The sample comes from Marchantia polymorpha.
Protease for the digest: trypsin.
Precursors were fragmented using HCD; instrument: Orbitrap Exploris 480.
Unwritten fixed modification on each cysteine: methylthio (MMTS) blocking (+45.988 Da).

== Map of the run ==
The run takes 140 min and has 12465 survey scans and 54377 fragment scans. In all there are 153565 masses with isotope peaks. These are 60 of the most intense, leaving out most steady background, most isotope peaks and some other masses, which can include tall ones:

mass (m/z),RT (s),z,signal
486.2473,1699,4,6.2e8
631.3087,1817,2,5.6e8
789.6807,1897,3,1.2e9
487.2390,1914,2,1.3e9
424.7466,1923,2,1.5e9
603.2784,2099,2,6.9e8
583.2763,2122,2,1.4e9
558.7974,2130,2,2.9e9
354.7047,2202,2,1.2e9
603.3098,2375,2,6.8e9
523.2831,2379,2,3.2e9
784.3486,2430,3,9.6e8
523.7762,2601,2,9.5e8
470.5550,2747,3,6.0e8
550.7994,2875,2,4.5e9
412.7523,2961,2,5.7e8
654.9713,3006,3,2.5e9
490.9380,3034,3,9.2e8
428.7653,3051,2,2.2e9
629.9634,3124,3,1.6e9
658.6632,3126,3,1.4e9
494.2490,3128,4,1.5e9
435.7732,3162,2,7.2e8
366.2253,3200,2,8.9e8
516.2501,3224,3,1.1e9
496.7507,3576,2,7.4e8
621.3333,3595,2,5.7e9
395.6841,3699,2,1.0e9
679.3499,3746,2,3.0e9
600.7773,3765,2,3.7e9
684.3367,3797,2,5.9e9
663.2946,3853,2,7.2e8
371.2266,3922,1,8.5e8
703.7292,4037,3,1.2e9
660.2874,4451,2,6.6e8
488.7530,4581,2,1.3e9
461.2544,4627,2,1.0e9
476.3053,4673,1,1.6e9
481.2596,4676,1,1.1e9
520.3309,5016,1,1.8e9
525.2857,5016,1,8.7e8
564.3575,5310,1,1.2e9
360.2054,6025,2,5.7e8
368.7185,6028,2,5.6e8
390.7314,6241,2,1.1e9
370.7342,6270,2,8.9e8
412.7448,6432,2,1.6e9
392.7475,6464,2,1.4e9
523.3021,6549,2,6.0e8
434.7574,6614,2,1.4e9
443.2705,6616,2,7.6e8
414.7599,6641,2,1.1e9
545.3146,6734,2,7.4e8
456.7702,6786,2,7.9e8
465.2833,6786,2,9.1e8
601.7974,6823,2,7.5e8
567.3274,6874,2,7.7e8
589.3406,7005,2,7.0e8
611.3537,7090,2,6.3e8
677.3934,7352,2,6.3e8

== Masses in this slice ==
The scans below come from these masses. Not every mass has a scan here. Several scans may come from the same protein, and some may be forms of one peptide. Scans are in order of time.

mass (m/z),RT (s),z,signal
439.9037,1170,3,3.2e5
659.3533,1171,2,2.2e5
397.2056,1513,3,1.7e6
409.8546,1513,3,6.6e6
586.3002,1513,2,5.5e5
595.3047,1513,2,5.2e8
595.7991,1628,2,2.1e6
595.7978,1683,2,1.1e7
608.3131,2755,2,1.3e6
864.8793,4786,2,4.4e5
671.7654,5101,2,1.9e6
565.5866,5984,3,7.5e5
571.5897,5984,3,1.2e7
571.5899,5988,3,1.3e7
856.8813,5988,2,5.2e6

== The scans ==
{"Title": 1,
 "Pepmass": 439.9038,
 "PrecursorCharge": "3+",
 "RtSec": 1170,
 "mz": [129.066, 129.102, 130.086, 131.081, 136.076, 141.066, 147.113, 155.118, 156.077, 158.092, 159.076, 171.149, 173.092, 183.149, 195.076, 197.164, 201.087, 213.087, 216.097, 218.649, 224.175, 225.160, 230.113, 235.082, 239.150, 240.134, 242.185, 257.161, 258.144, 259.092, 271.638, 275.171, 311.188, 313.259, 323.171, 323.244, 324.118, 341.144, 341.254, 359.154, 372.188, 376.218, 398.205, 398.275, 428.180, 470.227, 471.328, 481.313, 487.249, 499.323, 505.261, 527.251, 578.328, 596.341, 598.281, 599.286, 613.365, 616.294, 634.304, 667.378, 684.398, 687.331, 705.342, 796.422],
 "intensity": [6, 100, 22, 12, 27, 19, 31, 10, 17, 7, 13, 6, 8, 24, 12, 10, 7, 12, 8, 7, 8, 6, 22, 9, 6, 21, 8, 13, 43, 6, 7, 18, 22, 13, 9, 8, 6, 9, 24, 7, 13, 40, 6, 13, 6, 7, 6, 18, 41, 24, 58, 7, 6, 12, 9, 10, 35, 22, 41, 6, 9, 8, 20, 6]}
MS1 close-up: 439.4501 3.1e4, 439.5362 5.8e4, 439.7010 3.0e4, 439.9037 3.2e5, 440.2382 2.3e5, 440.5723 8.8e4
Assigned peaks:
m/z 147.113: y1+ +K
m/z 275.171: y2+ +Q
m/z 376.218: y3+ +T
m/z 505.261: y4+ +E
m/z 634.304: y5+ +E
m/z 705.342: y6+ +A
m/z 242.185: b2+ +KI
m/z 341.254: b3+ +V
m/z 398.275: b4+ +G
m/z 499.323: b5+ +T
m/z 613.365: b6+ +N
m/z 684.398: b7+ +A
m/z 129.102: y1-H2O+
m/z 130.086: y1-NH3+
m/z 257.161: y2-H2O+
m/z 258.144: y2-NH3+
m/z 487.249: y4-H2O+
m/z 616.294: y5-H2O+
m/z 687.331: y6-H2O+
m/z 224.175: b2-H2O+
m/z 225.160: b2-NH3+
m/z 323.244: b3-H2O+
m/z 481.313: b5-H2O+
m/z 596.341: b6-NH3+
m/z 667.378: b7-NH3+
m/z 796.422: b8-NH3+
m/z 313.259: a3+
m/z 471.328: a5+
m/z 131.081: internal GT-CO
m/z 141.066: internal GT-H2O
m/z 159.076: internal GT
m/z 173.092: internal AE-CO
m/z 201.087: internal AE
m/z 216.097: internal TN
m/z 230.113: internal TQ
m/z 259.092: internal EE
m/z 341.144: internal ETQ-H2O
m/z 359.154: internal ETQ
m/z 372.188: internal VGTN
Sequence: KIVGTNAEETQK
How sure: near certain
From: Eukaryotic translation initiation factor 5B (AXG93_4242s1090, A0A176VVP8)

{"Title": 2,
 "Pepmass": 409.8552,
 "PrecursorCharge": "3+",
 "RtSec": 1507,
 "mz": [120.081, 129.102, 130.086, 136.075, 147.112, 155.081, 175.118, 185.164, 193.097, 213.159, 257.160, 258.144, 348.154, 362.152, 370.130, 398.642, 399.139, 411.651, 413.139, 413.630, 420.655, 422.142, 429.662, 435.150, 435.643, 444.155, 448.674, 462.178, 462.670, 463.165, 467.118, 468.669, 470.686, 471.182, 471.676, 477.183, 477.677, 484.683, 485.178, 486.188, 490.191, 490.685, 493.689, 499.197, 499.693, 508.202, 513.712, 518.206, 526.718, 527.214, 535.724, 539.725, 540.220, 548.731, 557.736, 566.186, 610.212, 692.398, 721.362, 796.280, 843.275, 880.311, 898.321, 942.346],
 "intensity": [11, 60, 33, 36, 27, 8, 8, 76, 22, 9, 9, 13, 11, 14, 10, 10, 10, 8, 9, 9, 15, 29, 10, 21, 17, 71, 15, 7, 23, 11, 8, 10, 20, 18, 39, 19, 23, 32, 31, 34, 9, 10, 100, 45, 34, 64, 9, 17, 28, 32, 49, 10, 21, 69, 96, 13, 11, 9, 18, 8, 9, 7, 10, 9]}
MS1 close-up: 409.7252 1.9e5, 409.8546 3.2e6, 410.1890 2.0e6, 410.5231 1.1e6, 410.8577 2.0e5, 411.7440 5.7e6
Assigned peaks:
m/z 147.112: y1+ +K
m/z 508.202: y9++
m/z 557.736: y10++ +V
m/z 213.159: b2+ +IV
m/z 129.102: y1-H2O+
m/z 130.086: y1-NH3+
m/z 257.160: y2-H2O+
m/z 258.144: y2-NH3+
m/z 420.655: y7-NH3++
m/z 470.686: y8-H2O++
m/z 471.182: y8-NH3++
m/z 499.197: y9-H2O++
m/z 499.693: y9-NH3++
m/z 548.731: y10-H2O++
m/z 185.164: a2+
Sequence: IVGTNAEETQK, carrying a calcium ion in place of two protons (+37.947 Da) at an undetermined site
How sure: long shot
From: Eukaryotic translation initiation factor 5B (AXG93_4242s1090, A0A176VVP8), if the peptide is right

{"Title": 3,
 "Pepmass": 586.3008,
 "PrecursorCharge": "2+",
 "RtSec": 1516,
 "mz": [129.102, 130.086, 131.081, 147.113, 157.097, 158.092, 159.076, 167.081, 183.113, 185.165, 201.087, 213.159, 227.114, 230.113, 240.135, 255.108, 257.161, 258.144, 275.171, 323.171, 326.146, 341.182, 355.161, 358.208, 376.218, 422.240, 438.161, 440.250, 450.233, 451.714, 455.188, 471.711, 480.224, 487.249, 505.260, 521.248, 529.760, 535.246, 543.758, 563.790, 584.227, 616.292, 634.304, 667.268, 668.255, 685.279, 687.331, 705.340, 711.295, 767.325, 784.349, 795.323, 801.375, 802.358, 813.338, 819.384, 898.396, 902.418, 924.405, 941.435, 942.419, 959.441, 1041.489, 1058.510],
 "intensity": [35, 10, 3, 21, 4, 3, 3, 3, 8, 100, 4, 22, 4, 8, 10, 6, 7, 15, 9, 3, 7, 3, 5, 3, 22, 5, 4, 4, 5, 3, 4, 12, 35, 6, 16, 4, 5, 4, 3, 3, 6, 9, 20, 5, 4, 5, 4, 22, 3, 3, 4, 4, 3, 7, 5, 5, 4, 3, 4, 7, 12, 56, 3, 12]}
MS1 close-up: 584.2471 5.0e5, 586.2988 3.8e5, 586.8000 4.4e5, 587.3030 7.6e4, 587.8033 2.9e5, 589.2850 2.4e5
Compared with scan 1, this peptide measures about 146.10 Da lighter. Shared peaks include that scan's y1+, y2+, y3+, y4+, y5+ and y6+.
Assigned peaks:
m/z 147.113: y1+ +K
m/z 275.171: y2+ +Q
m/z 376.218: y3+ +T
m/z 505.260: y4+ +E
m/z 634.304: y5+ +E
m/z 705.340: y6+ +A
m/z 819.384: y7+ +N
m/z 902.418: y8+ +T(-h2o)
m/z 451.714: y8++
m/z 959.441: y9+ +G
m/z 480.224: y9++
m/z 1058.510: y10+ +V
m/z 529.760: y10++
m/z 213.159: b2+ +IV
m/z 129.102: y1-H2O+
m/z 130.086: y1-NH3+
m/z 257.161: y2-H2O+
m/z 258.144: y2-NH3+
m/z 358.208: y3-H2O+
m/z 487.249: y4-H2O+
m/z 616.292: y5-H2O+
m/z 687.331: y6-H2O+
m/z 801.375: y7-H2O+
m/z 802.358: y7-NH3+
m/z 941.435: y9-H2O+
m/z 942.419: y9-NH3+
m/z 471.711: y9-NH3++
m/z 1041.489: y10-NH3+
m/z 521.248: y10-NH3++
m/z 450.233: b5-NH3+
m/z 185.165: a2+
m/z 157.097: internal VG
m/z 201.087: internal AE
m/z 230.113: internal TQ
m/z 240.135: internal VGT(-h2o)
m/z 255.108: internal GT(-h2o)N
m/z 326.146: internal GT(-h2o)NA
Sequence: IVGT(-h2o)NAEETQK
How sure: very likely
From: Eukaryotic translation initiation factor 5B (AXG93_4242s1090, A0A176VVP8)

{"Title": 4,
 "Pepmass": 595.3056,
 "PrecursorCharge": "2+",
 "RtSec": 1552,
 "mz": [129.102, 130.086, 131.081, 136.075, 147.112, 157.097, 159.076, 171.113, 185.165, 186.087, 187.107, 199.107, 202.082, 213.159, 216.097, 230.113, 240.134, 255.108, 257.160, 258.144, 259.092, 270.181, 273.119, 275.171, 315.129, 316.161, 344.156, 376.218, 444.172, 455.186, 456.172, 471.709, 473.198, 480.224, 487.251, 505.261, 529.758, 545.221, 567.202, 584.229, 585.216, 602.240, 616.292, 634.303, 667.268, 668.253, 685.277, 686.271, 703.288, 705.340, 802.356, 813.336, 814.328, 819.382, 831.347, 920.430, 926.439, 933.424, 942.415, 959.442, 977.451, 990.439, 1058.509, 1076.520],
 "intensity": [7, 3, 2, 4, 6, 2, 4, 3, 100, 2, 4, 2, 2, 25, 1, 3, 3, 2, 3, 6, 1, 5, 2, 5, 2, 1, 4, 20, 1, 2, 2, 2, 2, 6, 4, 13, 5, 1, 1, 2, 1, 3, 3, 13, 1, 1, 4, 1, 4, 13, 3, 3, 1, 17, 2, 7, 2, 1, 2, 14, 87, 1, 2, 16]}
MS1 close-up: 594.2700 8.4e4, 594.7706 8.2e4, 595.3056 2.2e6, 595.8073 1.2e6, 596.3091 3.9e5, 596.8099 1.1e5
Against scan 3, this peptide measures about 18.01 Da heavier. Shared peaks include that scan's b2+, y1+, y2+, y3+, y4+, y5+, y6+ and y7+. Moved by the same mass: that scan's y8+ to 920.430, y9+ to 977.451, y10+ to 1076.520.
Assigned peaks:
m/z 147.112: y1+ +K
m/z 275.171: y2+ +Q
m/z 376.218: y3+ +T
m/z 505.261: y4+ +E
m/z 634.303: y5+ +E
m/z 705.340: y6+ +A
m/z 819.382: y7+ +N
m/z 920.430: y8+ +T
m/z 977.451: y9+ +G
m/z 1076.520: y10+ +V
m/z 213.159: b2+ +IV
m/z 270.181: b3+ +G
m/z 129.102: y1-H2O+
m/z 130.086: y1-NH3+
m/z 257.160: y2-H2O+
m/z 258.144: y2-NH3+
m/z 487.251: y4-H2O+
m/z 616.292: y5-H2O+
m/z 802.356: y7-NH3+
m/z 959.442: y9-H2O+
m/z 480.224: y9-H2O++
m/z 1058.509: y10-H2O+
m/z 529.758: y10-H2O++
m/z 185.165: a2+
m/z 131.081: internal GT-CO
m/z 157.097: internal VG
m/z 159.076: internal GT
m/z 186.087: internal NA
m/z 216.097: internal TN
m/z 230.113: internal TQ
m/z 255.108: internal GTN-H2O
m/z 259.092: internal EE
m/z 273.119: internal GTN
m/z 315.129: internal NAE
m/z 344.156: internal GTNA
m/z 444.172: internal NAEE
Sequence: IVGTNAEETQK
How sure: near certain
From: Eukaryotic translation initiation factor 5B (AXG93_4242s1090, A0A176VVP8)

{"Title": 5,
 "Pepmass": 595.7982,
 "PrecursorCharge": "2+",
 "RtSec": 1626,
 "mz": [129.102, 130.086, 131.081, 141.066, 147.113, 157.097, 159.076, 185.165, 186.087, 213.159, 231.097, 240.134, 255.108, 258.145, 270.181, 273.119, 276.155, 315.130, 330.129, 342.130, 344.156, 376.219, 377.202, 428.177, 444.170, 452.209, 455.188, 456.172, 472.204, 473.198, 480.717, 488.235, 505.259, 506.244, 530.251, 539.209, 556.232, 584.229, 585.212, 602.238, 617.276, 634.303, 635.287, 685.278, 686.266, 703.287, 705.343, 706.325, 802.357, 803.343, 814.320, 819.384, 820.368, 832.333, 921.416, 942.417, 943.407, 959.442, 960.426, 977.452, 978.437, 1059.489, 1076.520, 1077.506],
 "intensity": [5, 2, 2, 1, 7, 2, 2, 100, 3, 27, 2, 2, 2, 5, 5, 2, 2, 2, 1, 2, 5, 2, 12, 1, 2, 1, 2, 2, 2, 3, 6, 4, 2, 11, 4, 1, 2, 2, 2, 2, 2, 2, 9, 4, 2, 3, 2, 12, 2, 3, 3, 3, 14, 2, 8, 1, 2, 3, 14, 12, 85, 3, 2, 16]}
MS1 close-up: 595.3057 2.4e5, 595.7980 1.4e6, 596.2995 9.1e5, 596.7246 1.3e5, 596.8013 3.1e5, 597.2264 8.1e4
Against scan 4, this peptide measures about 0.99 Da heavier. Shared peaks include that scan's b2+, b3+ and y1+. Shifted by that mass: scan 4's y2+ to 276.155, y3+ to 377.202, y4+ to 506.244, y5+ to 635.287, y6+ to 706.325.
Assigned peaks:
m/z 147.113: y1+ +K
m/z 276.155: y2+ +Q(deam)
m/z 377.202: y3+ +T
m/z 506.244: y4+ +E
m/z 635.287: y5+ +E
m/z 706.325: y6+ +A
m/z 820.368: y7+ +N
m/z 921.416: y8+ +T
m/z 978.437: y9+ +G
m/z 1077.506: y10+ +V
m/z 213.159: b2+ +IV
m/z 270.181: b3+ +G
m/z 129.102: y1-H2O+
m/z 130.086: y1-NH3+
m/z 258.145: y2-H2O+
m/z 488.235: y4-H2O+
m/z 617.276: y5-H2O+
m/z 802.357: y7-H2O+
m/z 803.343: y7-NH3+
m/z 452.209: y8-H2O++
m/z 960.426: y9-H2O+
m/z 480.717: y9-H2O++
m/z 1059.489: y10-H2O+
m/z 530.251: y10-H2O++
m/z 185.165: a2+
m/z 131.081: internal GT-CO
m/z 141.066: internal GT-H2O
m/z 157.097: internal VG
m/z 159.076: internal GT
m/z 186.087: internal NA
m/z 231.097: internal ET
m/z 255.108: internal GTN-H2O
m/z 273.119: internal GTN
m/z 315.130: internal NAE
m/z 330.129: internal AEE
m/z 344.156: internal GTNA
m/z 444.170: internal NAEE
Sequence: IVGTNAEETQ(deam)K
How sure: near certain
From: Eukaryotic translation initiation factor 5B (AXG93_4242s1090, A0A176VVP8)

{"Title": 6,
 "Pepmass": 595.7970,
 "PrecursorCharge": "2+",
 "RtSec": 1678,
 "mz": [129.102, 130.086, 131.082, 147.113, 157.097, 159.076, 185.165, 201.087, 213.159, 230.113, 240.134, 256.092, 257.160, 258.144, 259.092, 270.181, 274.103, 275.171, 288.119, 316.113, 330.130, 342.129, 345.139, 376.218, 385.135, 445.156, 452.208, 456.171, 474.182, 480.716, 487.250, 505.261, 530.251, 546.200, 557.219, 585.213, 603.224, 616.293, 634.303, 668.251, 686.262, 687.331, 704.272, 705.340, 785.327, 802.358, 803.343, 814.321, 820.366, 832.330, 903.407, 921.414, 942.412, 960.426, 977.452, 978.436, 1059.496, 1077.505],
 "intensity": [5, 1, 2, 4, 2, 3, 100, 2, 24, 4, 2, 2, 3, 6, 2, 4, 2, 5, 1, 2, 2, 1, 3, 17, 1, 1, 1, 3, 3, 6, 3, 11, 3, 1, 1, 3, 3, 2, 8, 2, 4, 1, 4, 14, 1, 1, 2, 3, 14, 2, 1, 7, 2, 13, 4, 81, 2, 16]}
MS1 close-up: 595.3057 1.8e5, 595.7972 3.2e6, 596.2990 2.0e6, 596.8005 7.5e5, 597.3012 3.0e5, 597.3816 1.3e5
The same precursor as scan 5. A modification may sit on another residue here, which would move the fragments between the two sites. The peaks in common include scan 5's b2+, b3+, y1+, y7+, y8+, y9+ and y10+.
Assigned peaks:
m/z 147.113: y1+ +K
m/z 275.171: y2+ +Q
m/z 376.218: y3+ +T
m/z 505.261: y4+ +E
m/z 634.303: y5+ +E
m/z 705.340: y6+ +A
m/z 820.366: y7+ +N(deam)
m/z 921.414: y8+ +T
m/z 978.436: y9+ +G
m/z 1077.505: y10+ +V
m/z 213.159: b2+ +IV
m/z 270.181: b3+ +G
m/z 129.102: y1-H2O+
m/z 130.086: y1-NH3+
m/z 257.160: y2-H2O+
m/z 258.144: y2-NH3+
m/z 487.250: y4-H2O+
m/z 616.293: y5-H2O+
m/z 687.331: y6-H2O+
m/z 802.358: y7-H2O+
m/z 803.343: y7-NH3+
m/z 903.407: y8-H2O+
m/z 452.208: y8-H2O++
m/z 960.426: y9-H2O+
m/z 480.716: y9-H2O++
m/z 1059.496: y10-H2O+
m/z 530.251: y10-H2O++
m/z 185.165: a2+
m/z 131.082: internal GT-CO
m/z 157.097: internal VG
m/z 159.076: internal GT
m/z 201.087: internal AE
m/z 230.113: internal TQ
m/z 256.092: internal GTN(deam)-H2O
m/z 259.092: internal EE
m/z 274.103: internal GTN(deam)
m/z 288.119: internal TN(deam)A
m/z 316.113: internal N(deam)AE
m/z 330.130: internal AEE
m/z 345.139: internal GTN(deam)A
m/z 445.156: internal N(deam)AEE
Sequence: IVGTN(deam)AEETQK
How sure: near certain
From: Eukaryotic translation initiation factor 5B (AXG93_4242s1090, A0A176VVP8)

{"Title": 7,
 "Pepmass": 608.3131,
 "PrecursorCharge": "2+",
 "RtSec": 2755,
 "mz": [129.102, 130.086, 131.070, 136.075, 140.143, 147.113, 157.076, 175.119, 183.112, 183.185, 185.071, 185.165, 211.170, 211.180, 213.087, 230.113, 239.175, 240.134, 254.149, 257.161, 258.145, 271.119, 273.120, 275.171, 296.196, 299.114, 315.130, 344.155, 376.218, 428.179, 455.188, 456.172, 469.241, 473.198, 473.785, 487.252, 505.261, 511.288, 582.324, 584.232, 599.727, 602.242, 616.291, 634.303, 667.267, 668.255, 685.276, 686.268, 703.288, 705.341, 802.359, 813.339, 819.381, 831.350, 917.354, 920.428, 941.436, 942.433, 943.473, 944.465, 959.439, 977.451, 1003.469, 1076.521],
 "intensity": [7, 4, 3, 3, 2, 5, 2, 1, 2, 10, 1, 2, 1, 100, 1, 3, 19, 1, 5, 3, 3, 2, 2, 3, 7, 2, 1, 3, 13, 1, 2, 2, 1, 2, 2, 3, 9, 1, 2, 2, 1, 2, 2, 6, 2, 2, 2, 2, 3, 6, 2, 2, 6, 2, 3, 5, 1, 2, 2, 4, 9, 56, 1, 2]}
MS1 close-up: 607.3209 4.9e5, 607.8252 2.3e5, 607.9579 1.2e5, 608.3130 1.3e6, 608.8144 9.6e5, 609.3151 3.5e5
Compared with scan 4, the neutral mass is about 26.01 Da heavier. The peaks in common include scan 4's y3+, y4+, y5+, y6+, y7+, y8+, y9+ and y10+. Moved by the same mass: scan 4's b2+ to 239.175, b3+ to 296.196.
Assigned peaks:
m/z 147.113: y1+ +K
m/z 275.171: y2+ +Q
m/z 376.218: y3+ +T
m/z 505.261: y4+ +E
m/z 634.303: y5+ +E
m/z 705.341: y6+ +A
m/z 819.381: y7+ +N
m/z 920.428: y8+ +T
m/z 977.451: y9+ +G
m/z 1076.521: y10+ +V
m/z 239.175: b2+ +(+26)-IV
m/z 296.196: b3+ +G
m/z 511.288: b5+ +TN
m/z 582.324: b6+ +A
m/z 129.102: y1-H2O+
m/z 130.086: y1-NH3+
m/z 257.161: y2-H2O+
m/z 258.145: y2-NH3+
m/z 487.252: y4-H2O+
m/z 616.291: y5-H2O+
m/z 802.359: y7-NH3+
m/z 959.439: y9-H2O+
m/z 211.180: a2+
m/z 230.113: internal TQ
m/z 273.120: internal GTN
m/z 315.130: internal NAE
m/z 344.155: internal GTNA
Sequence: (+26)-IVGTNAEETQK
How sure: very likely
From: Eukaryotic translation initiation factor 5B (AXG93_4242s1090, A0A176VVP8)

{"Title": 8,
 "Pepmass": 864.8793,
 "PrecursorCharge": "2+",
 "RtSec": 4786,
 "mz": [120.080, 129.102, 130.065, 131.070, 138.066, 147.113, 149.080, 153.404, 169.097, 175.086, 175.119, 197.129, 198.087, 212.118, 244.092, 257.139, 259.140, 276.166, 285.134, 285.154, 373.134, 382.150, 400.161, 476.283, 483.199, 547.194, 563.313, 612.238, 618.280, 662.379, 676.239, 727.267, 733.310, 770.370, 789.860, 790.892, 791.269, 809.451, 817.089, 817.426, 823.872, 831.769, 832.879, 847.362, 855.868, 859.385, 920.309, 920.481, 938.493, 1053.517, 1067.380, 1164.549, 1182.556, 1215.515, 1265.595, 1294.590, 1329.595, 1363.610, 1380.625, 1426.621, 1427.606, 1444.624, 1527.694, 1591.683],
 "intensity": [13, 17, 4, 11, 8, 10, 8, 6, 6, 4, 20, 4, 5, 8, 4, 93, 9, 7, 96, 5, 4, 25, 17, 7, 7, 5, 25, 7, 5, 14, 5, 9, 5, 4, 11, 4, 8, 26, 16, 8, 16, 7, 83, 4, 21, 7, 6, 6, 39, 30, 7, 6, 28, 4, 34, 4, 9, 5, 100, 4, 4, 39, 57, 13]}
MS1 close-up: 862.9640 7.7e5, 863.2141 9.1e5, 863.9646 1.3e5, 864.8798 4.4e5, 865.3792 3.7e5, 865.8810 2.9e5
Assigned peaks:
m/z 175.119: y1+ +R
m/z 276.166: y2+ +T
m/z 476.283: y4+ +SI
m/z 563.313: y5+ +S
m/z 662.379: y6+ +V
m/z 809.451: y7+ +F
m/z 938.493: y8+ +E
m/z 1053.517: y9+ +D
m/z 1182.556: y10+ +E
m/z 1329.595: y11+ +M(ox)
m/z 1444.624: y12+ +D
m/z 1591.683: y13+ +F
m/z 285.134: b2+ +HF
m/z 400.161: b3+ +D
m/z 547.194: b4+ +M(ox)
m/z 676.239: b5+ +E
m/z 791.269: b6+ +D
m/z 920.309: b7+ +E
m/z 1067.380: b8+ +F
m/z 259.140: y2-NH3+
m/z 920.481: y8-H2O+
m/z 1164.549: y10-H2O+
m/z 1265.595: y11-CH4SO+
m/z 1380.625: y12-CH4SO+
m/z 1426.621: y12-H2O+
m/z 1427.606: y12-NH3+
m/z 1527.694: y13-CH4SO+
m/z 382.150: b3-H2O+
m/z 483.199: b4-CH4SO+
m/z 612.238: b5-CH4SO+
m/z 727.267: b6-CH4SO+
m/z 257.139: a2+
m/z 832.879: p-CH4SO++
m/z 855.868: p-H2O++
m/z 120.080: immonium F
Sequence: HFDM(ox)EDEFVSSITR
How sure: near certain
From: Eukaryotic translation initiation factor 5B (AXG93_4242s1090, A0A176VVP8)

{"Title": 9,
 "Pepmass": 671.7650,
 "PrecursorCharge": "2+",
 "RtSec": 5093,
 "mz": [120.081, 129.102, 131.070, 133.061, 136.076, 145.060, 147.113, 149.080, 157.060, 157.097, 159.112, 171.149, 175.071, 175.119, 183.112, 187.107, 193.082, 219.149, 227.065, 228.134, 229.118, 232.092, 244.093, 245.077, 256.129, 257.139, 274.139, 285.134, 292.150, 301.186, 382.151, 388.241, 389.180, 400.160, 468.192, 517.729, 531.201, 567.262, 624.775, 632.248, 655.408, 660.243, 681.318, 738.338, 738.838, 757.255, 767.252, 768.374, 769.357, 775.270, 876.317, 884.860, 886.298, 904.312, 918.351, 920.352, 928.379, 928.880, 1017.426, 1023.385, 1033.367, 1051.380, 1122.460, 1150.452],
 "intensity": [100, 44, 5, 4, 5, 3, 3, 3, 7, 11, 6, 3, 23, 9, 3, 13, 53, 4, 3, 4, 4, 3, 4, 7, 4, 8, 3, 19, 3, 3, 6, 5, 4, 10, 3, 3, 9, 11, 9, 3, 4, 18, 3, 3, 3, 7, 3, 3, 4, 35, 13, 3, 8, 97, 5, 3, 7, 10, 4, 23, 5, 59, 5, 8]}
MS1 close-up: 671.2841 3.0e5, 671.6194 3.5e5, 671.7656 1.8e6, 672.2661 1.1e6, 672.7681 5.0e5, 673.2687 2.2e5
Assigned peaks:
m/z 193.082: y2+ +SS
m/z 292.150: y3+ +V
m/z 285.134: b2+ +HF
m/z 400.160: b3+ +D
m/z 531.201: b4+ +M
m/z 660.243: b5+ +E
m/z 775.270: b6+ +D
m/z 904.312: b7+ +E
m/z 1051.380: b8+ +F
m/z 1150.452: b9+ +V
m/z 175.071: y2-H2O+
m/z 274.139: y3-H2O+
m/z 382.151: b3-H2O+
m/z 757.255: b6-H2O+
m/z 886.298: b7-H2O+
m/z 1033.367: b8-H2O+
m/z 257.139: a2+
m/z 632.248: a5+
m/z 876.317: a7+
m/z 1023.385: a8+
m/z 1122.460: a9+
m/z 159.112: internal VS-CO
m/z 187.107: internal VS
m/z 227.065: internal ED-H2O
m/z 245.077: internal ED
m/z 120.081: immonium F
Sequence: HFDMEDEFVSS
How sure: near certain
From: Eukaryotic translation initiation factor 5B (AXG93_4242s1090, A0A176VVP8)

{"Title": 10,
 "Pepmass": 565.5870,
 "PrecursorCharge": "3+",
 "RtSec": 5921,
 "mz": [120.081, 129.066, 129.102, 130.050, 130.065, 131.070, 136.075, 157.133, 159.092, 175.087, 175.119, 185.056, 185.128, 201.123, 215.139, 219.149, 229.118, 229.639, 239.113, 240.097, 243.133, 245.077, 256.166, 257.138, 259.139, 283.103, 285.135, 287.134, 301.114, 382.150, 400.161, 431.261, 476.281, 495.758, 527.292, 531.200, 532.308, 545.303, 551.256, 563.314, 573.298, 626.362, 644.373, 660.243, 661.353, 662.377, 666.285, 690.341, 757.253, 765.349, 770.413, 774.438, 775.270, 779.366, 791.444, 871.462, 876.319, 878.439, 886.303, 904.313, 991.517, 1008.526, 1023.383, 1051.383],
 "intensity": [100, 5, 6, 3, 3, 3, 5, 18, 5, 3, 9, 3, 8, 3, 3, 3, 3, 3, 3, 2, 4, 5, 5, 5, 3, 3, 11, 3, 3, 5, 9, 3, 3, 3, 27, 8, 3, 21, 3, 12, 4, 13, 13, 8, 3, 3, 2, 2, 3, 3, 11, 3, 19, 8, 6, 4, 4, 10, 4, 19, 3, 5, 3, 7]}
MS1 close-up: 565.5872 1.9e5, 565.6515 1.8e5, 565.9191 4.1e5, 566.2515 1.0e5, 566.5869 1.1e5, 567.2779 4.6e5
Assigned peaks: no assignments
Sequence: no peptide assigned

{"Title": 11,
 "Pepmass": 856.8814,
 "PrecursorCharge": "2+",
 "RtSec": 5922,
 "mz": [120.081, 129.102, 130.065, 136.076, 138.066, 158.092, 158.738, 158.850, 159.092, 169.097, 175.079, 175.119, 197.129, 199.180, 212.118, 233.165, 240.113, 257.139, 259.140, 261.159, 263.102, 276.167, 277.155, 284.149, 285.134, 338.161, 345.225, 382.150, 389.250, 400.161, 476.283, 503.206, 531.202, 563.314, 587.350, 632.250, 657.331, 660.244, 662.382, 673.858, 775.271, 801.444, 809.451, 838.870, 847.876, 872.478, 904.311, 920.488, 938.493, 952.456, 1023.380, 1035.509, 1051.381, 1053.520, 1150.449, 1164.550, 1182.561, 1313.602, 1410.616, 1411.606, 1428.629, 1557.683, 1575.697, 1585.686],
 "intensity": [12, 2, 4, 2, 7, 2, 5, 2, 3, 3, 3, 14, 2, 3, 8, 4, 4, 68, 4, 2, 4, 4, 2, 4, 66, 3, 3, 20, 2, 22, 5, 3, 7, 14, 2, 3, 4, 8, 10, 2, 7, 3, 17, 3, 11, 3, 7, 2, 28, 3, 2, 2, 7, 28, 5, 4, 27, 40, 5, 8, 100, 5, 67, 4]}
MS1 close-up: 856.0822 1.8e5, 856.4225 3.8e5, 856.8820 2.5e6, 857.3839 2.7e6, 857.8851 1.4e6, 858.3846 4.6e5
Compared with scan 8, the neutral mass is about 16.00 Da lighter. The peaks in common include that scan's y2+, y4+, y5+, y6+, y7+, y8+, y9+ and y10+. Shifted by that mass: scan 8's b4+ to 531.202, b5+ to 660.244, b6+ to 775.271, b7+ to 904.311, b8+ to 1051.381.
Assigned peaks:
m/z 175.119: y1+ +R
m/z 276.167: y2+ +T
m/z 389.250: y3+ +I
m/z 476.283: y4+ +S
m/z 563.314: y5+ +S
m/z 662.382: y6+ +V
m/z 809.451: y7+ +F
m/z 938.493: y8+ +E
m/z 1053.520: y9+ +D
m/z 1182.561: y10+ +E
m/z 1313.602: y11+ +M
m/z 1428.629: y12+ +D
m/z 1575.697: y13+ +F
m/z 285.134: b2+ +HF
m/z 400.161: b3+ +D
m/z 531.202: b4+ +M
m/z 660.244: b5+ +E
m/z 775.271: b6+ +D
m/z 904.311: b7+ +E
m/z 1051.381: b8+ +F
m/z 1150.449: b9+ +V
m/z 158.092: y1-NH3+
m/z 259.140: y2-NH3+
m/z 920.488: y8-H2O+
m/z 1035.509: y9-H2O+
m/z 1164.550: y10-H2O+
m/z 1410.616: y12-H2O+
m/z 1411.606: y12-NH3+
m/z 1557.683: y13-H2O+
m/z 382.150: b3-H2O+
m/z 257.139: a2+
m/z 503.206: a4+
m/z 632.250: a5+
m/z 1023.380: a8+
m/z 847.876: p-H2O++
m/z 263.102: internal FD
m/z 120.081: immonium F
Sequence: HFDMEDEFVSSITR
How sure: near certain
From: Eukaryotic translation initiation factor 5B (AXG93_4242s1090, A0A176VVP8)

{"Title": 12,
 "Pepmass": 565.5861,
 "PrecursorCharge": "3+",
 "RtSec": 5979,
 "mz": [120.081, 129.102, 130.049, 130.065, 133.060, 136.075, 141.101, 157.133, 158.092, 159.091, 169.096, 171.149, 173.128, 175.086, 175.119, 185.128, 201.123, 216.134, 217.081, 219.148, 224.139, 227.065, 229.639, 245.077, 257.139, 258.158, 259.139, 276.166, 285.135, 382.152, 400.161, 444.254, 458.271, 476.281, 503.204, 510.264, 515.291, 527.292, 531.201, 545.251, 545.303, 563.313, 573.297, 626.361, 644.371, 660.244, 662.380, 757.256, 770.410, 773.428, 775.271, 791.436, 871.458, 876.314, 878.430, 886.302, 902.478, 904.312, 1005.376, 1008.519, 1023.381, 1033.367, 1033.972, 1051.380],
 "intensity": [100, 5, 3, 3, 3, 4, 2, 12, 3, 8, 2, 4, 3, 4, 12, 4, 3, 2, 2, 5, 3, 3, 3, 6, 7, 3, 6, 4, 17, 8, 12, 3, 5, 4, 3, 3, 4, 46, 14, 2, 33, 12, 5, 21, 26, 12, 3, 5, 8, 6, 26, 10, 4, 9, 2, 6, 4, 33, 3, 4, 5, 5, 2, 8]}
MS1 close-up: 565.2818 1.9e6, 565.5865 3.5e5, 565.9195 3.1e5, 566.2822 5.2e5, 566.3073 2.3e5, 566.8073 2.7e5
Assigned peaks: no assignments
Sequence: not identified

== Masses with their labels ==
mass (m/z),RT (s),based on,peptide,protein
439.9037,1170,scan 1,KIVGTNAEETQK,Eukaryotic translation initiation factor 5B (A0A176VVP8)
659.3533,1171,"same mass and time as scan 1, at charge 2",KIVGTNAEETQK,Eukaryotic translation initiation factor 5B (A0A176VVP8)
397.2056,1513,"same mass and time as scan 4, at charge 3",IVGTNAEETQK,Eukaryotic translation initiation factor 5B (A0A176VVP8)
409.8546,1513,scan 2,IVGTNAEETQK with a calcium ion in place of two protons (+37.947 Da); the site is not settled (only a guess),"Eukaryotic translation initiation factor 5B (A0A176VVP8), if the peptide is right"
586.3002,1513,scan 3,IVGT(-h2o)NAEETQK,Eukaryotic translation initiation factor 5B (A0A176VVP8)
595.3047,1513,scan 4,IVGTNAEETQK,Eukaryotic translation initiation factor 5B (A0A176VVP8)
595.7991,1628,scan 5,IVGTNAEETQ(deam)K,Eukaryotic translation initiation factor 5B (A0A176VVP8)
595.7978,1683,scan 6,IVGTN(deam)AEETQK,Eukaryotic translation initiation factor 5B (A0A176VVP8)
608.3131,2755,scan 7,(+26)-IVGTNAEETQK,Eukaryotic translation initiation factor 5B (A0A176VVP8)
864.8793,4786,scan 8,HFDM(ox)EDEFVSSITR,Eukaryotic translation initiation factor 5B (A0A176VVP8)
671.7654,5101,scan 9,HFDMEDEFVSS,Eukaryotic translation initiation factor 5B (A0A176VVP8)
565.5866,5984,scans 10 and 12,unlabelled,-
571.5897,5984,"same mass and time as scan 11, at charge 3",HFDMEDEFVSSITR,Eukaryotic translation initiation factor 5B (A0A176VVP8)
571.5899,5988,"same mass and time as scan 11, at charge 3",HFDMEDEFVSSITR,Eukaryotic translation initiation factor 5B (A0A176VVP8)
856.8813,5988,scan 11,HFDMEDEFVSSITR,Eukaryotic translation initiation factor 5B (A0A176VVP8)

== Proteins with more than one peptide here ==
- Scans 1, 3, 4, 5, 6, 7, 8, 9 and 11: 4 peptides of Eukaryotic translation initiation factor 5B (AXG93_4242s1090, A0A176VVP8). These scans cover residues 1475-1486 and 1491-1504 of its 1601 residues. Scan 2 may belong here too.